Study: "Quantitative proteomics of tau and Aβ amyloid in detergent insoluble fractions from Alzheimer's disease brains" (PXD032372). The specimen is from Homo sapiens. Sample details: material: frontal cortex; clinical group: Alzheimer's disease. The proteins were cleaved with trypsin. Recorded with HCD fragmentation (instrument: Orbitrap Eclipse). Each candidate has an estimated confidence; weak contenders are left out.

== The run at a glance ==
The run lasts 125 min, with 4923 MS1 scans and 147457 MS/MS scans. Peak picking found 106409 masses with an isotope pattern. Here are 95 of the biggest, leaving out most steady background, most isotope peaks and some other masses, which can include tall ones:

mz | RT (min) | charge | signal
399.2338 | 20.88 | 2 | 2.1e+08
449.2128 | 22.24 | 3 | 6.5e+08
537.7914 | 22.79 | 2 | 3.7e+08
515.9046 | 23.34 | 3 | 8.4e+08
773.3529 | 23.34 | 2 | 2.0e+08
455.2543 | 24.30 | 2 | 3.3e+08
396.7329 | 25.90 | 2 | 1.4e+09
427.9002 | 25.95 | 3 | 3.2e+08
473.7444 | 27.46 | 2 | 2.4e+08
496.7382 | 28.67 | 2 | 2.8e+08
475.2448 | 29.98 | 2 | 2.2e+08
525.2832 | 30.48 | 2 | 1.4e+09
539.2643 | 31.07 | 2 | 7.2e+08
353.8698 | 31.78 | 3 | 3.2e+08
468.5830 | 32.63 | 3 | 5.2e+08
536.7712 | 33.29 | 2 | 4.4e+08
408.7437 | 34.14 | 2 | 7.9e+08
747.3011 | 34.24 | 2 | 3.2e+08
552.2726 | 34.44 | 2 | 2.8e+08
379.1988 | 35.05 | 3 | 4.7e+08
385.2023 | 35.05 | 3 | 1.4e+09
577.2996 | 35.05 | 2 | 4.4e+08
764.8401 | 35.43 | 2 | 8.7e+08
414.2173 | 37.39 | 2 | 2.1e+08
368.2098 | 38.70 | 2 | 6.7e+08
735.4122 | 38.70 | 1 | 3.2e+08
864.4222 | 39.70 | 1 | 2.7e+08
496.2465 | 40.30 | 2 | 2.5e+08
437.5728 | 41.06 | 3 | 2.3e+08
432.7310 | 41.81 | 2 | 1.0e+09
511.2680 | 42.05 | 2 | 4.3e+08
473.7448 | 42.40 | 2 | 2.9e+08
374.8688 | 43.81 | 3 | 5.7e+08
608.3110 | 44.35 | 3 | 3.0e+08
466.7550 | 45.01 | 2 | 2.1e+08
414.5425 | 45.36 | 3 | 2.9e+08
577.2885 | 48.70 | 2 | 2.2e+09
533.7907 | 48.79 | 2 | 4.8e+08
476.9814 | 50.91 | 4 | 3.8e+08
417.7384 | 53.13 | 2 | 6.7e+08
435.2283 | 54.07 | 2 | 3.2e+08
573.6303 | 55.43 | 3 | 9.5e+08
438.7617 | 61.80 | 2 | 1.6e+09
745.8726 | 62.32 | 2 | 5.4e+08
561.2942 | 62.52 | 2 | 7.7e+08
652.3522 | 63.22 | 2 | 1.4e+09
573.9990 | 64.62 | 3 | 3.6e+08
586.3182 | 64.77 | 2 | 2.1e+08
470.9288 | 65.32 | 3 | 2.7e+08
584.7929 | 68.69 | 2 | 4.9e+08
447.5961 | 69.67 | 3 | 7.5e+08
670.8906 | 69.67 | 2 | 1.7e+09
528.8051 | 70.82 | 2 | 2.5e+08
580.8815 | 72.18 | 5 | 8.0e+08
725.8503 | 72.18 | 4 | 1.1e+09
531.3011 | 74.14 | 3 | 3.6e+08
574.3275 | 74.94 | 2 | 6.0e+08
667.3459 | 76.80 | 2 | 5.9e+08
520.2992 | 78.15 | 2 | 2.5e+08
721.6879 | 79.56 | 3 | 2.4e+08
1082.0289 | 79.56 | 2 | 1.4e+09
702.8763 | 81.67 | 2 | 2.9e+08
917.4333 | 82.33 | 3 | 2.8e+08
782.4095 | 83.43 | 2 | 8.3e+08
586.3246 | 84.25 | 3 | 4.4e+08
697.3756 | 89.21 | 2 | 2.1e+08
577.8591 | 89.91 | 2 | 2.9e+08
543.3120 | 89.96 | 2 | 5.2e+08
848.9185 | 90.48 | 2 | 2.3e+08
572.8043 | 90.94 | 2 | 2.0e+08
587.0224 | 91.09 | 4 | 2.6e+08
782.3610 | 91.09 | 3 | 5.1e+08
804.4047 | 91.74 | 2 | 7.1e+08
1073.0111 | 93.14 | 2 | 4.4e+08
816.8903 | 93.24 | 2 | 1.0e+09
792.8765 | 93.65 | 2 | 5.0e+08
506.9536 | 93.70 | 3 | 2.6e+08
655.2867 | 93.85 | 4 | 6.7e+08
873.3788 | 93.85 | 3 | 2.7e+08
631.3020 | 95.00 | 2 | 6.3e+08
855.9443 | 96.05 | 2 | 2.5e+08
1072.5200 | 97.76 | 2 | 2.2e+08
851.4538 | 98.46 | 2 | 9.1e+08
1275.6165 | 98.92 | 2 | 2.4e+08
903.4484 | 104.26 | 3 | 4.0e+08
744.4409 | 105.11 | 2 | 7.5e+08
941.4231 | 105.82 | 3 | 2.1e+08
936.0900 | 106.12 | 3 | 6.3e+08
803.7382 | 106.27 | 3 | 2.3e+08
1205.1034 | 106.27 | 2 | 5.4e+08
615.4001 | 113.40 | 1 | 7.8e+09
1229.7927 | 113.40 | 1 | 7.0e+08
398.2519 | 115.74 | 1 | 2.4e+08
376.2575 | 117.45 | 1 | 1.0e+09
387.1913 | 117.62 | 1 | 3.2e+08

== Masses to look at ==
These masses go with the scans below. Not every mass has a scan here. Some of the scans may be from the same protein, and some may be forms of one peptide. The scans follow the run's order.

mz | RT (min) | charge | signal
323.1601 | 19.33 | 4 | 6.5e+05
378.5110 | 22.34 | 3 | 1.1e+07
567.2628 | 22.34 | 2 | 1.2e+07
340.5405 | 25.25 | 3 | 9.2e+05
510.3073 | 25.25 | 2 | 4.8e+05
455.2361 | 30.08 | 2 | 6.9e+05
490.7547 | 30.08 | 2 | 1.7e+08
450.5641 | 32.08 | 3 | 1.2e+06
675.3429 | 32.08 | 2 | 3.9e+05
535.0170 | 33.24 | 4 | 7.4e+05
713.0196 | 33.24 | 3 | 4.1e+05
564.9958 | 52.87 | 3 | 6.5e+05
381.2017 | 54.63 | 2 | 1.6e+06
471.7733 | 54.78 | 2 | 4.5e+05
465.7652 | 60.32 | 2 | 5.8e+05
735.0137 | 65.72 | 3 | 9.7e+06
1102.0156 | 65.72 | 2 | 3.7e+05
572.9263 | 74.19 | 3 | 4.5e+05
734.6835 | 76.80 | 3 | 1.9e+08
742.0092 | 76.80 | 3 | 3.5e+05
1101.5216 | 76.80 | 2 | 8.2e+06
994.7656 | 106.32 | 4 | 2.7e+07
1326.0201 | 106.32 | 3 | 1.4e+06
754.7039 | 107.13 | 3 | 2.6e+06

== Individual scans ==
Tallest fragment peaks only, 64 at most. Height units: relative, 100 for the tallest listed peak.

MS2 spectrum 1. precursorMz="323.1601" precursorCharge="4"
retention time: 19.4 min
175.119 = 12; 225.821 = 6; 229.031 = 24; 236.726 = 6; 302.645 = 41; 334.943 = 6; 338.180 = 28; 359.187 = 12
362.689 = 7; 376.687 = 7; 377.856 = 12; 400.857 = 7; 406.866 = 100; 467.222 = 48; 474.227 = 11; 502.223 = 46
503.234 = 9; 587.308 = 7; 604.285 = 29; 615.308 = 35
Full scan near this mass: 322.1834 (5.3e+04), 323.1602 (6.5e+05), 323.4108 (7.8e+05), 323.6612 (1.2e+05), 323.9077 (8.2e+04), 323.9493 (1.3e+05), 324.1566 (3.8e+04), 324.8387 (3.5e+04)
Annotated peaks: 175.119 [y1 +R], 338.180 [y2 +Y], 467.222 [y3 +E], 604.285 [y4 +H], 302.645 [y4 2+], 359.187 [y5 2+ +I], 377.856 [y8 3+ +REE], 406.866 [y9 3+ +S], 502.223 [SREE internal]
Possible identities:
1. ASREEIHEYR | 99%
Source protein: Alpha-internexin (INA, Q16352)

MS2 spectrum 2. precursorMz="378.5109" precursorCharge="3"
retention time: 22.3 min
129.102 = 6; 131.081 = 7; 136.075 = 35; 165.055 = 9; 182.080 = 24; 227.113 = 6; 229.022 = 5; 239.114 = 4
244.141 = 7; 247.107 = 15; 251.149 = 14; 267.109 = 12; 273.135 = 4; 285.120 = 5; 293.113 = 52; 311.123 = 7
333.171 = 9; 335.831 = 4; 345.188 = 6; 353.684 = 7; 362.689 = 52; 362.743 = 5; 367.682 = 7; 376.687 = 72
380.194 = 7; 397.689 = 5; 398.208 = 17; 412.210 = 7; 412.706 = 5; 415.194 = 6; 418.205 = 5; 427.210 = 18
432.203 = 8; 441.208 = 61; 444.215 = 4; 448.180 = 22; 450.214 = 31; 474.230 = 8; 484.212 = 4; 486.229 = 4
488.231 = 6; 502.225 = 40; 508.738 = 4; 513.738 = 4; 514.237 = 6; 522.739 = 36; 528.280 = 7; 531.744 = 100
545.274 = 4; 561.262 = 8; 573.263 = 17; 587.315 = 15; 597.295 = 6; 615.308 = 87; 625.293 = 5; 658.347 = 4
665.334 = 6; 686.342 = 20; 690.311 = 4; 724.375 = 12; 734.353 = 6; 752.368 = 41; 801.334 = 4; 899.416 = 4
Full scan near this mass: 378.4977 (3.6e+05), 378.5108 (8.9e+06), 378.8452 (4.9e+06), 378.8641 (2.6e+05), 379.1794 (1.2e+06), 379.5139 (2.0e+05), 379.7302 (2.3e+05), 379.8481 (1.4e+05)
Against scan 1, the neutral mass is about 156.10 Da lighter. Shifted by that mass: scan 1's y2 to 182.080 (y1 here), y3 to 311.123 (y2 here), y4 to 448.180 (y3 here).
Annotated peaks: 182.080 [y1 +Y], 311.123 [y2 +E], 448.180 [y3 +H], 561.262 [y4 +I], 690.311 [y5 +E], 488.231 [y7 2+ +RE], 531.744 [y8 2+ +S], 444.215 [b4], 573.263 [b5 +E], 686.342 [b6 +I], 412.210 [b7 2+ +H], 293.113 [y2-H2O], 801.334 [y6-H2O], 522.739 [y8-H2O 2+], 131.081 [a2], 658.347 [a6], 380.194 [EIH internal], 415.194 [REE internal], 502.225 [SREE internal], 136.075 [immonium Y]
Possible identities:
1. ASREEIHEY | 99%
Source protein: Alpha-internexin (INA, Q16352)

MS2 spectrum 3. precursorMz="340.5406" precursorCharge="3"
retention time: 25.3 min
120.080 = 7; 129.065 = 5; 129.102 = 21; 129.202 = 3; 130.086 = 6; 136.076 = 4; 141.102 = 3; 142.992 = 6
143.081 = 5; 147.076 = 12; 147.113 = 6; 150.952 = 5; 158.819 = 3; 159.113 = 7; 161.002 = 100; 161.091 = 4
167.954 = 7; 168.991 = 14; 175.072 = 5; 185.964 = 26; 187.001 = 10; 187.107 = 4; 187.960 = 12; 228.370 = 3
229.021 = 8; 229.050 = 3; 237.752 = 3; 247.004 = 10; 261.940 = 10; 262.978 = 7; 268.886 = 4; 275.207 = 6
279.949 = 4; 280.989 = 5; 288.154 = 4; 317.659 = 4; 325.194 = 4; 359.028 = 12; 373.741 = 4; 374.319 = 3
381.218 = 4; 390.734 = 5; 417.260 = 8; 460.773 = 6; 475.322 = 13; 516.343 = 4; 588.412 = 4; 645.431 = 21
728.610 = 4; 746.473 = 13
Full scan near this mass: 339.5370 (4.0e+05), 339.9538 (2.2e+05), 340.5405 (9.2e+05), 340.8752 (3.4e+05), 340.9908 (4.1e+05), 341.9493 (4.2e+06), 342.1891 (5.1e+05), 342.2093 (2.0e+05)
Annotated peaks: 147.113 [y1 +K], 275.207 [y2 +K], 475.322 [y4 +SL], 588.412 [y5 +L], 645.431 [y6 +G], 746.473 [y7 +T], 373.741 [y7 2+], 417.260 [y8 2+ +S], 460.773 [y9 2+ +S], 187.107 [b2 +VS], 129.102 [y1-H2O], 130.086 [y1-NH3], 159.113 [a2]
Possible identities:
1. VSSTGLSLKK | 99%
Source protein: Alpha-internexin (INA, Q16352)

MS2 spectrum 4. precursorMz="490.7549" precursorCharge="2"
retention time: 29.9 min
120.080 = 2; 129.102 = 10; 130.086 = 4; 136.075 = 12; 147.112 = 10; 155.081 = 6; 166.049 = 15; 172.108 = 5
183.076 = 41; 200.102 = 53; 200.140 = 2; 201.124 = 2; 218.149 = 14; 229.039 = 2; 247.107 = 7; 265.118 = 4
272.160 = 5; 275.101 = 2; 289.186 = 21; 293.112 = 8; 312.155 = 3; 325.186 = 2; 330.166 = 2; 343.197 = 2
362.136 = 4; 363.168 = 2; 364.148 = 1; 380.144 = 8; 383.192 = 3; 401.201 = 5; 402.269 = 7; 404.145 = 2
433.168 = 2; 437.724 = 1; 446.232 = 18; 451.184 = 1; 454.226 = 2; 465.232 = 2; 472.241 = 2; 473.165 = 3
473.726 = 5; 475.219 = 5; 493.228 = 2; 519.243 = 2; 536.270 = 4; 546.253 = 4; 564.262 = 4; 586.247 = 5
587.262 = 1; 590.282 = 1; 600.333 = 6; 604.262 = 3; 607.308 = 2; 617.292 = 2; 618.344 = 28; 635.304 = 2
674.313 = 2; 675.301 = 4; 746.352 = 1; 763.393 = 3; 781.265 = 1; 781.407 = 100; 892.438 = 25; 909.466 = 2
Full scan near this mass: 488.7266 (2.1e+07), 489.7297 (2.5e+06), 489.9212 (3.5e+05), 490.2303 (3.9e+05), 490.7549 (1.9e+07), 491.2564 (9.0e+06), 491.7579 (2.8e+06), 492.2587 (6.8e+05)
Annotated peaks: 147.112 [y1 +K], 218.149 [y2 +A], 289.186 [y3 +A], 402.269 [y4 +L], 618.344 [y6 +ES], 781.407 [y7 +Y], 909.466 [y8 +Q], 200.102 [b2 +AQ], 363.168 [b3 +Y], 129.102 [y1-H2O], 130.086 [y1-NH3], 200.140 [y2-H2O], 201.124 [y2-NH3], 272.160 [y3-NH3], 600.333 [y6-H2O], 763.393 [y7-H2O], 892.438 [y8-NH3], 446.232 [y8-H2O 2+], 183.076 [b2-NH3], 674.313 [b6-H2O], 675.301 [b6-NH3], 172.108 [a2], 265.118 [YE-CO internal], 275.101 [YE-H2O internal], 293.112 [YE internal], 312.155 [ESL-H2O internal], 330.166 [ESL internal], 343.197 [SLAA internal], 362.136 [YES-H2O internal], 380.144 [YES internal], 401.201 [ESLA internal], 493.228 [YESL internal], 136.075 [immonium Y]
Possible identities:
1. AQYESLAAK | 70%
2. AQYESIAAK | 25%
Leucine and isoleucine cannot be told apart here.
Source protein: Alpha-internexin (INA, Q16352) (or a close relative)

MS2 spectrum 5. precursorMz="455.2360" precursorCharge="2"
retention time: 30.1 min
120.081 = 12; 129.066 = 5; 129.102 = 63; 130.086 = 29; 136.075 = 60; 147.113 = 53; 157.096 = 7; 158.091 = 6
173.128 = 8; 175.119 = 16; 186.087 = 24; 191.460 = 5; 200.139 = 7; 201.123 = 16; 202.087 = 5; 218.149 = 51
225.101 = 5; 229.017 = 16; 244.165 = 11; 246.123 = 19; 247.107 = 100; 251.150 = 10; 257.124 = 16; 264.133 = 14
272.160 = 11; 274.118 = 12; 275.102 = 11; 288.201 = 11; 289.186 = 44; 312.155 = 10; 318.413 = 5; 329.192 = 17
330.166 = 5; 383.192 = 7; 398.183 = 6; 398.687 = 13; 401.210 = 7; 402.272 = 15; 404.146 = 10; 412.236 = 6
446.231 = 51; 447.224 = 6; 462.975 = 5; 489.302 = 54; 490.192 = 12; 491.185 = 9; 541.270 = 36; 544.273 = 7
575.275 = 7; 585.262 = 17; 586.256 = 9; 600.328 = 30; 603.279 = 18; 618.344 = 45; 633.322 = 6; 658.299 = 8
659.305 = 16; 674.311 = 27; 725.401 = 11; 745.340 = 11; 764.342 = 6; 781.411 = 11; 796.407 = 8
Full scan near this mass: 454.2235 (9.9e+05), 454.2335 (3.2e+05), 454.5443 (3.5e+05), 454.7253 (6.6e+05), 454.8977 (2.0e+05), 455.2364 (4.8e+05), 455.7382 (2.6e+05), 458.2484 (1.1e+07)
Annotated peaks: 147.113 [y1 +K], 218.149 [y2 +A], 289.186 [y3 +A], 402.272 [y4 +L], 489.302 [y5 +S], 618.344 [y6 +E], 781.411 [y7 +Y], 129.102 [y1-H2O], 130.086 [y1-NH3], 200.139 [y2-H2O], 201.123 [y2-NH3], 272.160 [y3-NH3], 600.328 [y6-H2O], 274.118 [b2-H2O], 275.102 [b2-NH3], 404.146 [b3-NH3], 490.192 [b4-H2O], 603.279 [b5-H2O], 674.311 [b6-H2O], 264.133 [a2], 446.231 [precursor-H2O 2+], 312.155 [ESL-H2O internal], 330.166 [ESL internal], 136.075 [immonium Y]
Possible identities:
1. QYESLAAK | 95%
Source protein: Alpha-internexin (INA, Q16352) (or a close relative)

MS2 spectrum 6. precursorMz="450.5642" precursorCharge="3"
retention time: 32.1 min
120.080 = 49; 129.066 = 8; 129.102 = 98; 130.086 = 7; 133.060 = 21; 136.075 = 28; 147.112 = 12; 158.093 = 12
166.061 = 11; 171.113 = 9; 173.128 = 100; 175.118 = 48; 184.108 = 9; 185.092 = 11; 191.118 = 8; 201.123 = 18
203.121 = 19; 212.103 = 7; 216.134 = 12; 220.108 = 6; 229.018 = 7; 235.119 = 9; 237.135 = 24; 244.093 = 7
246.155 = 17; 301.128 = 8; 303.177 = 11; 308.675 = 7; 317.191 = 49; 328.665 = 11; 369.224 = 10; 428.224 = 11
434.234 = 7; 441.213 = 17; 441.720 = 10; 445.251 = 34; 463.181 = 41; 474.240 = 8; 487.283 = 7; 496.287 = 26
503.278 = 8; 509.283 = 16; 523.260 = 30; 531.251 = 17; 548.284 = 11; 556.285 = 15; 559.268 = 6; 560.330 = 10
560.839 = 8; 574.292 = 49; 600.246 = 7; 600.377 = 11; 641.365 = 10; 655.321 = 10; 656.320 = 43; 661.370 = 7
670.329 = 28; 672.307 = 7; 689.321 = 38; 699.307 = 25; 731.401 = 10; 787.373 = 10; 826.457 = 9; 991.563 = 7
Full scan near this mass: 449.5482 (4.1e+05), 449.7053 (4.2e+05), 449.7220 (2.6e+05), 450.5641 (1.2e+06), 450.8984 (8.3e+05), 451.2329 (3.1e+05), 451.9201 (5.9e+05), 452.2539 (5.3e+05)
Annotated peaks: 175.118 [y1 +R], 246.155 [y2 +A], 317.191 [y3 +A], 445.251 [y4 +Q], 574.292 [y5 +E], 689.321 [y6 +N(+0.98)], 216.134 [b2 +SK], 434.234 [b4 +FA], 548.284 [b5 +N], 661.370 [b6 +L], 158.093 [y1-NH3], 428.224 [y4-NH3], 556.285 [y5-H2O], 559.268 [y10-NH3 2+], 531.251 [b5-NH3], 120.080 [immonium F]
Possible identities:
1. SKFANLN(+0.98)EQAAR | 99%
Source protein: Alpha-internexin (INA, Q16352)

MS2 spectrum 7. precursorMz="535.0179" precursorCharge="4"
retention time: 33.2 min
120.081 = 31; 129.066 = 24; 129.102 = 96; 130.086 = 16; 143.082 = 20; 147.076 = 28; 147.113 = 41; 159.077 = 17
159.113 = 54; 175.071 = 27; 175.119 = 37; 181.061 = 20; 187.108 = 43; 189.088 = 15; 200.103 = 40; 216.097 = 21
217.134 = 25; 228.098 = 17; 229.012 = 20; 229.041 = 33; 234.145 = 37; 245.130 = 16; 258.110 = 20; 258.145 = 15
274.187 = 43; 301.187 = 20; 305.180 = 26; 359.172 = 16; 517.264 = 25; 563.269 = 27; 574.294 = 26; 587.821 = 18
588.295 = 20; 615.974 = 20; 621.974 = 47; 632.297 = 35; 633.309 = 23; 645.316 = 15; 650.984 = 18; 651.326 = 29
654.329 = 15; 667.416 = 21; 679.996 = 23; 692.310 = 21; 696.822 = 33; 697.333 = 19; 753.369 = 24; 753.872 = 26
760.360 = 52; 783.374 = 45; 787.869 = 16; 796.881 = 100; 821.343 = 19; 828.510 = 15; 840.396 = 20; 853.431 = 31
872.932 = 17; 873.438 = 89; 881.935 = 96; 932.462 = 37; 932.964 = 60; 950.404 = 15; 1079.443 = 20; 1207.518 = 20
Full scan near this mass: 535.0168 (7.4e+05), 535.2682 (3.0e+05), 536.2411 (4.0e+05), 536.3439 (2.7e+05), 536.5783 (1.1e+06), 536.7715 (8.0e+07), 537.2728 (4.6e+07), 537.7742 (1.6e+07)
Against scan 3, the neutral mass is about 1117.44 Da heavier. The peaks in common include scan 3's b2 and y1. Shifted by that mass, divided by the ion's charge: scan 3's y7 2+ to 932.462 (y16 2+ here).
Annotated peaks: 147.113 [y1 +K], 234.145 [y2 +S], 305.180 [y3 +A], 563.269 [y5 +EE], 692.310 [y6 +E], 821.343 [y7 +E], 950.404 [y8 +E], 1079.443 [y9 +E], 1207.518 [y10 +K], 696.822 [y11 2+ +K(+57.02)], 753.369 [y12 2+ +L], 796.881 [y13 2+ +S], 853.431 [y14 2+ +L], 881.935 [y15 2+ +G], 588.295 [y15 3+], 932.462 [y16 2+ +T], 621.974 [y16 3+], 650.984 [y17 3+ +S], 679.996 [y18 3+ +S], 187.108 [b2 +VS], 129.102 [y1-H2O], 130.086 [y1-NH3], 787.869 [y13-H2O 2+], 872.932 [y15-H2O 2+], 873.438 [y15-NH3 2+], 159.113 [a2], 147.076 [SS-CO internal], 159.077 [TG internal], 175.071 [SS internal], 189.088 [ST internal], 258.145 [KE internal], 753.872 [y12 2+ M+1], 932.964 [y16 2+ M+1]
Possible identities:
1. VSSTGLSLK(+57.02)KEEEEEEASK | 60%
2. VSSTGLSLKK(+57.02)EEEEEEASK | 25%
3. another sequence or form | 15%
The peaks do not settle the modification site.
Source protein: Alpha-internexin (INA, Q16352)

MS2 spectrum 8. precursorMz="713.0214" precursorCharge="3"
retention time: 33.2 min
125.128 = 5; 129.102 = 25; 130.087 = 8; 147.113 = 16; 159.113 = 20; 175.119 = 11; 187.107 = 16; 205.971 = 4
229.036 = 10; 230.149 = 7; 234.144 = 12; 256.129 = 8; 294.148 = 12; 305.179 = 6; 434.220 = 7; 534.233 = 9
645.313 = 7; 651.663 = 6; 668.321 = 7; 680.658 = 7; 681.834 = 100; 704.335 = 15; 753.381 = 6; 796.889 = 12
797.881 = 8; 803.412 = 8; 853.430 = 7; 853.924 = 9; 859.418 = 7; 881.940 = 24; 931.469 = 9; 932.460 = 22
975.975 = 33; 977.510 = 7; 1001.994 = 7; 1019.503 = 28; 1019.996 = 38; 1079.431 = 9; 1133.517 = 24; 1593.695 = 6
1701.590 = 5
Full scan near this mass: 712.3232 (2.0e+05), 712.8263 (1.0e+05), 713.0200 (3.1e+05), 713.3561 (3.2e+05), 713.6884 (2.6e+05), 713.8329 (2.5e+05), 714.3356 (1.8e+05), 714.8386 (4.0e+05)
Annotated peaks: 147.113 [y1 +K], 234.144 [y2 +S], 305.179 [y3 +A], 434.220 [y4 +E], 1079.431 [y9], 753.381 [y12 2+ +LKK(+57.02)], 796.889 [y13 2+ +S], 853.430 [y14 2+ +L], 881.940 [y15 2+ +G], 932.460 [y16 2+ +T], 975.975 [y17 2+ +S], 1019.503 [y18 2+ +S], 187.107 [b2 +VS], 129.102 [y1-H2O], 130.087 [y1-NH3], 256.129 [b3-H2O], 159.113 [a2], 853.924 [y14 2+ M+1], 1019.996 [y18 2+ M+1]
Possible identities:
1. VSSTGLSLKK(+57.02)EEEEEEASK | 35%
2. VSSTGLSLK(+57.02)KEEEEEEASK | 30%
3. another sequence or form | 35%
The peaks do not settle the modification site.
Source protein: Alpha-internexin (INA, Q16352), if the peptide is right

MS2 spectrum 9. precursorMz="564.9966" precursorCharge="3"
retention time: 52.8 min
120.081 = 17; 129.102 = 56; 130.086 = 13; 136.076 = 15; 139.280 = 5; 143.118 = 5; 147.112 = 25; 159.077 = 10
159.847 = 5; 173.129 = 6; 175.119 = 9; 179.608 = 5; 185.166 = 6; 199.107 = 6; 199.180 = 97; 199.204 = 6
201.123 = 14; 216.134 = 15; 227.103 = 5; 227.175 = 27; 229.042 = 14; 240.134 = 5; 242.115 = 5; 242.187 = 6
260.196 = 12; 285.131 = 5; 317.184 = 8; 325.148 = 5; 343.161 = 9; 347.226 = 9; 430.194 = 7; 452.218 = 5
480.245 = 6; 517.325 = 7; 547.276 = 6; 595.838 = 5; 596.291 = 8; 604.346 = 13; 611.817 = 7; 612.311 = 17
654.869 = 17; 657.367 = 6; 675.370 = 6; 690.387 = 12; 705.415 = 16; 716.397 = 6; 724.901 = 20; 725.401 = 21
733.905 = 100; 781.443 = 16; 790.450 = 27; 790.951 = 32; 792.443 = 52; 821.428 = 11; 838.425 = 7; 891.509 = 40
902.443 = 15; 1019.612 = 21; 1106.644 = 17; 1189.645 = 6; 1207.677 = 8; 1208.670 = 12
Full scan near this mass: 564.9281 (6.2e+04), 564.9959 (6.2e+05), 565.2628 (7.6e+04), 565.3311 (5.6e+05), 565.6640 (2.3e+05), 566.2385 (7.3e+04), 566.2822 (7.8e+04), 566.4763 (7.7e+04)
Annotated peaks: 147.112 [y1 +K], 260.196 [y2 +L], 347.226 [y3 +S], 517.325 [y5 +GL], 705.415 [y7 +ST], 792.443 [y8 +S], 891.509 [y9 +V], 1019.612 [y10 +K], 1106.644 [y11 +S], 1207.677 [y12 +T], 604.346 [y12 2+], 654.869 [y13 2+ +T], 690.387 [y14 2+ +A], 733.905 [y15 2+ +S], 790.450 [y16 2+ +L], 227.175 [b2 +IL], 129.102 [y1-H2O], 130.086 [y1-NH3], 242.187 [y2-H2O], 595.838 [y12-NH3 2+], 724.901 [y15-H2O 2+], 725.401 [y15-NH3 2+], 781.443 [y16-H2O 2+], 199.180 [a2], 159.077 [SA internal], 173.129 [LS-CO internal], 201.123 [LS internal], 216.134 [SK internal], 317.184 [TSK internal], 790.951 [y16 2+ M+1], 1208.670 [y12 M+1]
Possible identities:
1. ILSATTSKVSSTGLSLK | 99%
Source protein: Alpha-internexin (INA, Q16352)

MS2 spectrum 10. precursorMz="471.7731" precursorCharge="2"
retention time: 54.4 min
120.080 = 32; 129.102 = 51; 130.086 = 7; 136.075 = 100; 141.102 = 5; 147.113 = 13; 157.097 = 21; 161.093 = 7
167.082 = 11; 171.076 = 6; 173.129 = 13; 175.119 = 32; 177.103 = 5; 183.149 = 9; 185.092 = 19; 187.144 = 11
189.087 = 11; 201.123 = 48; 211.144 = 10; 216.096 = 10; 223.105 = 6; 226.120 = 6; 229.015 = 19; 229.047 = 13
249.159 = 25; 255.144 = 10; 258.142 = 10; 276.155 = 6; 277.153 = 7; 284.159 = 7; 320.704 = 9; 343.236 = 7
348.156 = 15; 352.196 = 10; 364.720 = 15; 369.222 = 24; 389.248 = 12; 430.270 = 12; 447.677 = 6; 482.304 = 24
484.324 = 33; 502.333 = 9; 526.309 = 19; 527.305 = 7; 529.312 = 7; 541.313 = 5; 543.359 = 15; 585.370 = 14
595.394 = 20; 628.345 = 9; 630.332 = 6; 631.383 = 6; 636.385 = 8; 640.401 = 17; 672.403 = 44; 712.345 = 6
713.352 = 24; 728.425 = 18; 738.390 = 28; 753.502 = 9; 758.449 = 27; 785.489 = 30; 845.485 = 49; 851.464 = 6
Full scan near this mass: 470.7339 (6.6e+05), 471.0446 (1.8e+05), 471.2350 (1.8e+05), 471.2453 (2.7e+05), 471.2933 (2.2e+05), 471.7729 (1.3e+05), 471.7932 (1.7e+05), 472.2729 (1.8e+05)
Annotated peaks: 175.119 [y1 +R], 369.222 [y3 +PP], 482.304 [y4 +L], 595.394 [y5 +L], 758.449 [y6 +Y], 845.485 [y7 +S], 185.092 [b2 +PS], 348.156 [b3 +Y], 255.144 [y2-NH3], 352.196 [y3-NH3], 167.082 [b2-H2O], 157.097 [a2], 136.075 [immonium Y]
Possible identities:
1. PSYLLPPR | 99%
Source protein: Alpha-internexin (INA, Q16352)

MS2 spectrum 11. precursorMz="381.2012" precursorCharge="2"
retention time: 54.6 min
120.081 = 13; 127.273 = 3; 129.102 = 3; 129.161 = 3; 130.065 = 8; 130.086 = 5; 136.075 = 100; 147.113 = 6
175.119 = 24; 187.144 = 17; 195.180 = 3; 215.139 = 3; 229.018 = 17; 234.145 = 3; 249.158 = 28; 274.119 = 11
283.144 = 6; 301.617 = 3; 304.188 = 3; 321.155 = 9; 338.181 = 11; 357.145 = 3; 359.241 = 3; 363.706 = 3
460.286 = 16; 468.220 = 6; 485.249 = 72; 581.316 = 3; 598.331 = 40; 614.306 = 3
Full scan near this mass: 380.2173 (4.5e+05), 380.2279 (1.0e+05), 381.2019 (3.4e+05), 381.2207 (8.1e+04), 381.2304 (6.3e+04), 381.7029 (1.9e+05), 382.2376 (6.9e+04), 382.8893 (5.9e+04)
Annotated peaks: -
Possible identities: not identified

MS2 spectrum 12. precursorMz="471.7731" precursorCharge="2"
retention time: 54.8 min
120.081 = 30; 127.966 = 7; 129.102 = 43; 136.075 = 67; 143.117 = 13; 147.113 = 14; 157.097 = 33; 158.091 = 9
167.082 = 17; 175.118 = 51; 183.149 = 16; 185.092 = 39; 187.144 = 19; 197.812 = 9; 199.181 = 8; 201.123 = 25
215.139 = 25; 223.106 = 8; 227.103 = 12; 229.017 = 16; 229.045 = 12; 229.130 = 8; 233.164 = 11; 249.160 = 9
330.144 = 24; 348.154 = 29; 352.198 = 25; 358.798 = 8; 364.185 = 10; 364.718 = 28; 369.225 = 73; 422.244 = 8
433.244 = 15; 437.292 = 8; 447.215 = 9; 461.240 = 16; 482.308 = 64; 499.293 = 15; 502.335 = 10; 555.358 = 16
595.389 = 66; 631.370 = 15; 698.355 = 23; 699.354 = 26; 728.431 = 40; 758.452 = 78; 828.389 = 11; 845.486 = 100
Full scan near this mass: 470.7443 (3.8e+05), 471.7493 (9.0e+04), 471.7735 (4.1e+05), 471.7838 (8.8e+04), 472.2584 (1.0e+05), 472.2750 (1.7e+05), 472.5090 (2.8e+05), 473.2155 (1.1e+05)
The same precursor as scan 10 and at about the same time. Recurring here: that scan's b2, b3, y1, y3, y4, y5, y6 and y7.
Annotated peaks: 175.118 [y1 +R], 369.225 [y3 +PP], 482.308 [y4 +L], 595.389 [y5 +L], 758.452 [y6 +Y], 845.486 [y7 +S], 185.092 [b2 +PS], 348.154 [b3 +Y], 461.240 [b4 +L], 158.091 [y1-NH3], 352.198 [y3-NH3], 167.082 [b2-H2O], 330.144 [b3-H2O], 157.097 [a2], 433.244 [a4], 364.185 [SYL internal], 136.075 [immonium Y]
Possible identities:
1. PSYLLPPR | 99%
Source protein: Alpha-internexin (INA, Q16352)

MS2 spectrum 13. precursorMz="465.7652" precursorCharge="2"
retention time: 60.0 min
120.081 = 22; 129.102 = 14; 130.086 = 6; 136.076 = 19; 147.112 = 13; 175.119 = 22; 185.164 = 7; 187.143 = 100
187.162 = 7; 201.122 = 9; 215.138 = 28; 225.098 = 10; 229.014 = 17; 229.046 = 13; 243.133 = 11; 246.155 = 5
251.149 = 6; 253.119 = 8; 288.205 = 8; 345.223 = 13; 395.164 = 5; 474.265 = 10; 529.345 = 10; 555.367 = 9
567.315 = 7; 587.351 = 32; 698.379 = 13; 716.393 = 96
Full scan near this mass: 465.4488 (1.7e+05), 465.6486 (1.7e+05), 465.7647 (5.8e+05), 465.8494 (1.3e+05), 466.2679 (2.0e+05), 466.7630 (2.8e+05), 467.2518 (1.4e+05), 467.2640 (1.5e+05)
Annotated peaks: 175.119 [y1 +R], 288.205 [y2 +L], 345.223 [y3 +G], 474.265 [y4 +E], 587.351 [y5 +I], 716.393 [y6 +E], 215.138 [b2 +TI], 698.379 [y6-H2O], 187.143 [a2], 243.133 [IE internal]
Possible identities:
1. TIEIEGLR | 99%
Source protein: Alpha-internexin (INA, Q16352)

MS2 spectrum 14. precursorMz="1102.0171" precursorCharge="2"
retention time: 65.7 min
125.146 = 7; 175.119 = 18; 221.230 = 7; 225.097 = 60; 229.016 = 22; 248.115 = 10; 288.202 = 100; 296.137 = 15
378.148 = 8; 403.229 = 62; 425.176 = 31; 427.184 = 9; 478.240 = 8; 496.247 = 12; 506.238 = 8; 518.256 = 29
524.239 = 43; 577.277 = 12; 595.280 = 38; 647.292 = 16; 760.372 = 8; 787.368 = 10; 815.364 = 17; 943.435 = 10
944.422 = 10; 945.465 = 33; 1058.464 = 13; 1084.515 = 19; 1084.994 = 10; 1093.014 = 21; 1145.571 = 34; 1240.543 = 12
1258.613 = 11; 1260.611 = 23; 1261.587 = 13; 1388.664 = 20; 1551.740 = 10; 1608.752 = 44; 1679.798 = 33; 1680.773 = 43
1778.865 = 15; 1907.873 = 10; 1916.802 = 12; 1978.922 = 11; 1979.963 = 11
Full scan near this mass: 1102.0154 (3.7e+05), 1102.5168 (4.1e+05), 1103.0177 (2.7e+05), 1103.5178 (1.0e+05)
Annotated peaks: 175.119 [y1 +R], 288.202 [y2 +L], 403.229 [y3 +D], 518.256 [y4 +N(+0.98)], 647.292 [y5 +E], 760.372 [y6 +L], 945.465 [y8 +GQ], 1145.571 [y10 +SI], 1260.611 [y11 +D], 1388.664 [y12 +Q], 1551.740 [y13 +Y], 1608.752 [y14 +G], 1679.798 [y15 +A], 1778.865 [y16 +V], 1907.873 [y17 +E], 1978.922 [y18 +A], 225.097 [b2 +HS], 296.137 [b3 +A], 425.176 [b4 +E], 524.239 [b5 +V], 595.280 [b6 +A], 815.364 [b8 +GY], 943.435 [b9 +Q], 1058.464 [b10 +D], 506.238 [b5-H2O], 577.277 [b6-H2O], 1240.543 [b12-H2O], 496.247 [a5], 787.368 [a8], 1093.014 [precursor-H2O 2+]
Possible identities:
1. HSAEVAGYQDSIGQLEN(+0.98)DLR | 99%
Source protein: Alpha-internexin (INA, Q16352)

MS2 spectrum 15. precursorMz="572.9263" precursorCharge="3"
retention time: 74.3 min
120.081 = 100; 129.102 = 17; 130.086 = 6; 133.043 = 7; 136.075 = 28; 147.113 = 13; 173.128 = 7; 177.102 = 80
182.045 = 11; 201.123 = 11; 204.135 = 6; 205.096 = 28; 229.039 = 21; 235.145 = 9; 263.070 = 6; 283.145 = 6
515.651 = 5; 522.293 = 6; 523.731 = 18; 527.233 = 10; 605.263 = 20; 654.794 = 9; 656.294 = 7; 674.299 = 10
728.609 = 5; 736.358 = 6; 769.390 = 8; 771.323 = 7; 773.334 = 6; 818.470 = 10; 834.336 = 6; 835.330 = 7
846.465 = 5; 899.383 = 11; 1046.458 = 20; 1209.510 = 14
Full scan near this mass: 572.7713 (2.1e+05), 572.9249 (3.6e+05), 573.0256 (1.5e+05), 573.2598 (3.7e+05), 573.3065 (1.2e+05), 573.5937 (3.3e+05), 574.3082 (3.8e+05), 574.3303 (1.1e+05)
Annotated peaks: -
Possible identities: none found

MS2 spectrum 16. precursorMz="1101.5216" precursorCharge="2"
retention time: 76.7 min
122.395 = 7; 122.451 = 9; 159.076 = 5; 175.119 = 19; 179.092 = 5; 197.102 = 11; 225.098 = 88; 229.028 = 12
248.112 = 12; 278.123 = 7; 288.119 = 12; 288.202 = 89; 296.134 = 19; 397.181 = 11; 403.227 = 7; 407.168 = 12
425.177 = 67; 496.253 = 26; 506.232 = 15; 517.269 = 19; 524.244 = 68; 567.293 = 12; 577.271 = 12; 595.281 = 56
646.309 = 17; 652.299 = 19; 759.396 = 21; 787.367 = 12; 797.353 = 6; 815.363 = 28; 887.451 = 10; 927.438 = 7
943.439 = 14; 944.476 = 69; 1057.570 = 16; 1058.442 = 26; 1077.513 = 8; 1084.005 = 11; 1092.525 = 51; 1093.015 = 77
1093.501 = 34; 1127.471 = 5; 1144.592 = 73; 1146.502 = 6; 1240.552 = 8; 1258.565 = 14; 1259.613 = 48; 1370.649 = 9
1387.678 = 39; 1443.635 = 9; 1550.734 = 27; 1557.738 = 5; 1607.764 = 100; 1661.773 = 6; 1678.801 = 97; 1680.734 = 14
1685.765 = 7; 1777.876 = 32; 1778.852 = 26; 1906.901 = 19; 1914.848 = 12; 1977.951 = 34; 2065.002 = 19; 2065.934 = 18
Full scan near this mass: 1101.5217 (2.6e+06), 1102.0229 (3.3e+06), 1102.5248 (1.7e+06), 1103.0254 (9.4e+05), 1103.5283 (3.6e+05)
Against scan 14, the neutral mass is about 0.99 Da lighter. The peaks in common include that scan's b5, b6, b8, b9, b10, y1, y2 and y3. Shifted by that mass: scan 14's y4 to 517.269, y5 to 646.309, y6 to 759.396, y8 to 944.476, y10 to 1144.592.
Annotated peaks: 175.119 [y1 +R], 288.202 [y2 +L], 403.227 [y3 +D], 517.269 [y4 +N], 646.309 [y5 +E], 759.396 [y6 +L], 887.451 [y7 +Q], 944.476 [y8 +G], 1057.570 [y9 +I], 1144.592 [y10 +S], 1259.613 [y11 +D], 1387.678 [y12 +Q], 1550.734 [y13 +Y], 1607.764 [y14 +G], 1678.801 [y15 +A], 1777.876 [y16 +V], 1906.901 [y17 +E], 1977.951 [y18 +A], 2065.002 [y19 +S], 225.098 [b2 +HS], 296.134 [b3 +A], 425.177 [b4 +E], 524.244 [b5 +V], 595.281 [b6 +A], 652.299 [b7 +G], 815.363 [b8 +Y], 943.439 [b9 +Q], 1058.442 [b10 +D], 1258.565 [b12 +SI], 1443.635 [b14 +GQ], 1685.765 [b16 +LE], 1914.848 [b18 +ND], 927.438 [y8-NH3], 1370.649 [y12-NH3], 1661.773 [y15-NH3], 278.123 [b3-H2O], 407.168 [b4-H2O], 506.232 [b5-H2O], 577.271 [b6-H2O], 797.353 [b8-H2O], 1127.471 [b11-H2O], 1240.552 [b12-H2O], 197.102 [a2], 397.181 [a4], 496.253 [a5], 787.367 [a8], 1092.525 [precursor-H2O 2+], 1093.015 [precursor-NH3 2+], 159.076 [SA internal], 288.119 [SAE internal]
Possible identities:
1. HSAEVAGYQDSIGQLENDLR | 99%
Source protein: Alpha-internexin (INA, Q16352)

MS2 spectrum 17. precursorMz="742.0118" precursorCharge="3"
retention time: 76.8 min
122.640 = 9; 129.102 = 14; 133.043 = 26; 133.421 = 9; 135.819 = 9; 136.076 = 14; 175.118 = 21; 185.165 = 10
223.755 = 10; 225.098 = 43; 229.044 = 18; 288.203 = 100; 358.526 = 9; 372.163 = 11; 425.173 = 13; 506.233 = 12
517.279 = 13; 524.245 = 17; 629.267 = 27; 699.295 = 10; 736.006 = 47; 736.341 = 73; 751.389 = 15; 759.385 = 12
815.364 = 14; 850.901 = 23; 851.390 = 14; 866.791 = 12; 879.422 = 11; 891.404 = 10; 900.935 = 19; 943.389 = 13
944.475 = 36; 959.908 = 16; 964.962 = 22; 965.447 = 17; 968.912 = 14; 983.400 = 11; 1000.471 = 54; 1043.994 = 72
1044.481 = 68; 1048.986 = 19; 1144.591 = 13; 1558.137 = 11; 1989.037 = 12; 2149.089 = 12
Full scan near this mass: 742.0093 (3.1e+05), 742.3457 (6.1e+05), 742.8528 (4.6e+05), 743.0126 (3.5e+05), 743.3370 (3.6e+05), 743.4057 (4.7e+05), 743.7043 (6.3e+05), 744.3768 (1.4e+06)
Against scan 16, this peptide measures about 21.98 Da heavier. Shared peaks include that scan's b5, b8, y1, y2, y4, y6, y8 and y10.
Annotated peaks: 175.118 [y1 +R], 288.203 [y2 +L], 517.279 [y4 +ND], 759.385 [y6 +LE], 944.475 [y8 +GQ], 1144.591 [y10 +SI], 850.901 [y15 2+], 964.962 [y17 2+ +EV], 1000.471 [y18 2+ +A], 1043.994 [y19 2+ +S], 225.098 [b2 +HS], 425.173 [b4 +AE], 524.245 [b5 +V], 815.364 [b8 +AGY], 968.912 [b18 2+], 506.233 [b5-H2O], 959.908 [b18-H2O 2+], 736.006 [precursor-H2O 3+], 736.341 [precursor-NH3 3+], 136.076 [immonium Y]
Possible identities:
1. HSAEVAGYQDSIGQLENDLR with a sodium ion in place of a proton (+21.982 Da) (unlocalised) | 90%
Source protein: Alpha-internexin (INA, Q16352)

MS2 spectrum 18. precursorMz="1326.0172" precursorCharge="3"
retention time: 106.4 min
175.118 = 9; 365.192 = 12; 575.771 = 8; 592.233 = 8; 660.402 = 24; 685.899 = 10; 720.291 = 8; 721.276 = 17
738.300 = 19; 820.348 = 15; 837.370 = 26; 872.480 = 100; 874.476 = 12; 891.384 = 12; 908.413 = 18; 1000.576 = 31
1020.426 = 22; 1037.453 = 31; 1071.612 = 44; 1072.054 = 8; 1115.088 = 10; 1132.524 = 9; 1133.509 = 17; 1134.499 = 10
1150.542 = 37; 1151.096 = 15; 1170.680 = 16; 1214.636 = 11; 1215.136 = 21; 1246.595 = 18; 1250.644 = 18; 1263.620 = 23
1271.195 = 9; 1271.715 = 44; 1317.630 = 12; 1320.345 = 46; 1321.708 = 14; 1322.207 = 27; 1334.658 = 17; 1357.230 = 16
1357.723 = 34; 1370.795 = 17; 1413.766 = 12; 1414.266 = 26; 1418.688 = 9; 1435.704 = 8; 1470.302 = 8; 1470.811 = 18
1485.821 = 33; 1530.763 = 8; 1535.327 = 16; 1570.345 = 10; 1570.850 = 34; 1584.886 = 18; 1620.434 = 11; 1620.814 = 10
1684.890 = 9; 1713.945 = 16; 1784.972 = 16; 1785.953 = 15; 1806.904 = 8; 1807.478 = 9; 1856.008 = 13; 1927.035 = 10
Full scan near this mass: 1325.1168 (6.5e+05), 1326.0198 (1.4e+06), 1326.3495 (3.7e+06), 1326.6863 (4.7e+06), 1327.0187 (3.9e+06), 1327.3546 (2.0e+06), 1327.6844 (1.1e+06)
Annotated peaks: 175.118 [y1 +R], 660.402 [y6], 872.480 [y8 +PD], 1000.576 [y9 +K], 1071.612 [y10 +A], 1170.680 [y11 +V], 1271.715 [y12 +T], 1370.795 [y13 +V], 685.899 [y13 2+], 1485.821 [y14 +D], 1584.886 [y15 +V], 1713.945 [y16 +E], 1784.972 [y17 +A], 1856.008 [y18 +A], 1927.035 [y19 +A], 1115.088 [y22 2+ +SSQ], 1214.636 [y24 2+ +QA], 1321.708 [y26 2+ +TL], 1357.230 [y27 2+ +A], 1413.766 [y28 2+ +L], 1470.302 [y29 2+ +L], 1570.345 [y31 2+ +AE], 365.192 [b3 +QVH], 738.300 [b6 +DEE], 837.370 [b7 +V], 908.413 [b8 +A], 1037.453 [b9 +E], 1150.542 [b10 +L], 575.771 [b10 2+], 1263.620 [b11 +L], 1334.658 [b12 +A], 1435.704 [b13 +T], 592.233 [b5-NH3], 720.291 [b6-H2O], 721.276 [b6-NH3], 820.348 [b7-NH3], 891.384 [b8-NH3], 1020.426 [b9-NH3], 1132.524 [b10-H2O], 1133.509 [b10-NH3], 1246.595 [b11-NH3], 1317.630 [b12-NH3], 1418.688 [b13-NH3], 1530.763 [b14-H2O], 1320.345 [precursor-NH3 3+], 1215.136 [y24 2+ M+1], 1322.207 [y26 2+ M+1], 1357.723 [y27 2+ M+1], 1414.266 [y28 2+ M+1], 1470.811 [y29 2+ M+1], 1570.850 [y31 2+ M+1]
Possible identities:
1. QVHDEEVAELLATLQASSQAAAEVDVTVAKPDLTSALR | 99%
Source protein: Alpha-internexin (INA, Q16352)

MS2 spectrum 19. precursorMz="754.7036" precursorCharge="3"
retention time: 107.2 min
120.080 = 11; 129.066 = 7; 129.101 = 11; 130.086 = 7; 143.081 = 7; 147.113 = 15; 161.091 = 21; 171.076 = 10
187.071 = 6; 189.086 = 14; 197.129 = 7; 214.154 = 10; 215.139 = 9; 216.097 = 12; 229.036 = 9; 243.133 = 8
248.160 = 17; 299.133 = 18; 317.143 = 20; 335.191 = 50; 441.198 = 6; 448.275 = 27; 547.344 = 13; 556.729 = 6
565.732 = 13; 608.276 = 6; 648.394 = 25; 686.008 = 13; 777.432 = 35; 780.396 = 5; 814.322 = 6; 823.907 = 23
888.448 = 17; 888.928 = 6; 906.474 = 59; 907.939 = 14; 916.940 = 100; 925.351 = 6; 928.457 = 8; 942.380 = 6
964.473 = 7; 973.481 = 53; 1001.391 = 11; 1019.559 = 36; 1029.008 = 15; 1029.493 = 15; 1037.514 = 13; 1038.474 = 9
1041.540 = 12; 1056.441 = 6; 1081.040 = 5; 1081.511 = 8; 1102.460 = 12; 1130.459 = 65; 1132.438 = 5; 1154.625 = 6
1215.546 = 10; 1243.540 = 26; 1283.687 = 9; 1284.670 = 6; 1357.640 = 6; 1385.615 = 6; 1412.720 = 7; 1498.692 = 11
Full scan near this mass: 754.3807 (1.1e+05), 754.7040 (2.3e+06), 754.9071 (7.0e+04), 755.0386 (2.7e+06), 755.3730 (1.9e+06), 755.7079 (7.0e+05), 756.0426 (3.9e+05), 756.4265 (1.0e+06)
Annotated peaks: 147.113 [y1 +K], 248.160 [y2 +T], 335.191 [y3 +S], 448.275 [y4 +I], 547.344 [y5 +V], 648.394 [y6 +T], 777.432 [y7 +E], 906.474 [y8 +E], 1019.559 [y9 +L], 1412.720 [y12 +E(+21.98)EI], 780.396 [y13 2+ +F], 823.907 [y14 2+ +S], 916.940 [y16 2+ +GE], 973.481 [y17 2+ +I], 1037.514 [y18 2+ +Q], 189.086 [b2 +TS], 317.143 [b3 +Q], 1130.459 [b10], 1243.540 [b11 +I], 129.101 [y1-H2O], 130.086 [y1-NH3], 907.939 [y16-H2O 2+], 964.473 [y17-H2O 2+], 171.076 [b2-H2O], 299.133 [b3-H2O], 161.091 [a2], 1102.460 [a10], 1215.546 [a11], 187.071 [GE internal], 215.139 [EI-CO internal], 216.097 [SQ internal], 243.133 [EI internal], 120.080 [immonium F]
Possible identities:
1. TSQIGESFEEILEETVISTK and a sodium ion in place of a proton (+21.982 Da), position not fixed by the fragments | 90%
Source protein: Alpha-internexin (INA, Q16352)

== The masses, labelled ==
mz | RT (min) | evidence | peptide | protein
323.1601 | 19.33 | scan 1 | ASREEIHEYR | INA
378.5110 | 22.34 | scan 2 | ASREEIHEY | INA
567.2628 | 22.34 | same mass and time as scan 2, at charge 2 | ASREEIHEY | INA
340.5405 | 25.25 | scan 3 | VSSTGLSLKK | INA
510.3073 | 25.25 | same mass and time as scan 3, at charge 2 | VSSTGLSLKK | INA
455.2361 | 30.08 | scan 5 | QYESLAAK | INA (or a close relative)
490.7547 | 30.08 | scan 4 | AQYESLAAK (I or L uncertain) | INA (or a close relative)
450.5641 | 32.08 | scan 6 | SKFANLN(+0.98)EQAAR | INA
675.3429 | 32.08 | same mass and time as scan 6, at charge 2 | SKFANLN(+0.98)EQAAR | INA
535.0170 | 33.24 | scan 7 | VSSTGLSLK(+57.02)KEEEEEEASK (site uncertain) | INA
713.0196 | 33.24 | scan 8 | VSSTGLSLKK(+57.02)EEEEEEASK (only a guess) | INA, if the peptide is right
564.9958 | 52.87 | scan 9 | ILSATTSKVSSTGLSLK | INA
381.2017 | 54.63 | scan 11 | unassigned | -
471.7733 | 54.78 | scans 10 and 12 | PSYLLPPR | INA
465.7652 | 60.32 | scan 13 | TIEIEGLR | INA
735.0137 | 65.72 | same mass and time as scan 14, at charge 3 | HSAEVAGYQDSIGQLEN(+0.98)DLR | INA
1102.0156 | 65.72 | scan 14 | HSAEVAGYQDSIGQLEN(+0.98)DLR | INA
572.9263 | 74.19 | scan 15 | unassigned | -
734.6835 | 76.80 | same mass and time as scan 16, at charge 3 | HSAEVAGYQDSIGQLENDLR | INA
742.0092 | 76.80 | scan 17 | HSAEVAGYQDSIGQLENDLR, carrying a sodium ion in place of a proton (+21.982 Da) at an undetermined site | INA
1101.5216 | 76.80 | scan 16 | HSAEVAGYQDSIGQLENDLR | INA
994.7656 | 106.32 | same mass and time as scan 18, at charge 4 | QVHDEEVAELLATLQASSQAAAEVDVTVAKPDLTSALR | INA
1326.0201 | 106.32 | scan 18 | QVHDEEVAELLATLQASSQAAAEVDVTVAKPDLTSALR | INA
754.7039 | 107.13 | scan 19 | TSQIGESFEEILEETVISTK plus a sodium ion in place of a proton (+21.982 Da), site not determined | INA

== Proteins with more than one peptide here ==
- Scans 1, 2, 3, 4, 5, 6, 7, 9, 10, 12, 13, 14, 16, 17, 18 and 19: 13 peptides of Alpha-internexin (INA, Q16352). These scans cover residues 229-266, 270-278, 289-300, 307-316, 323-330, 347-366, 423-457 and 463-482 of its 499 residues. 2 of the peptides could also come from a close relative. Scan 8 may belong here too.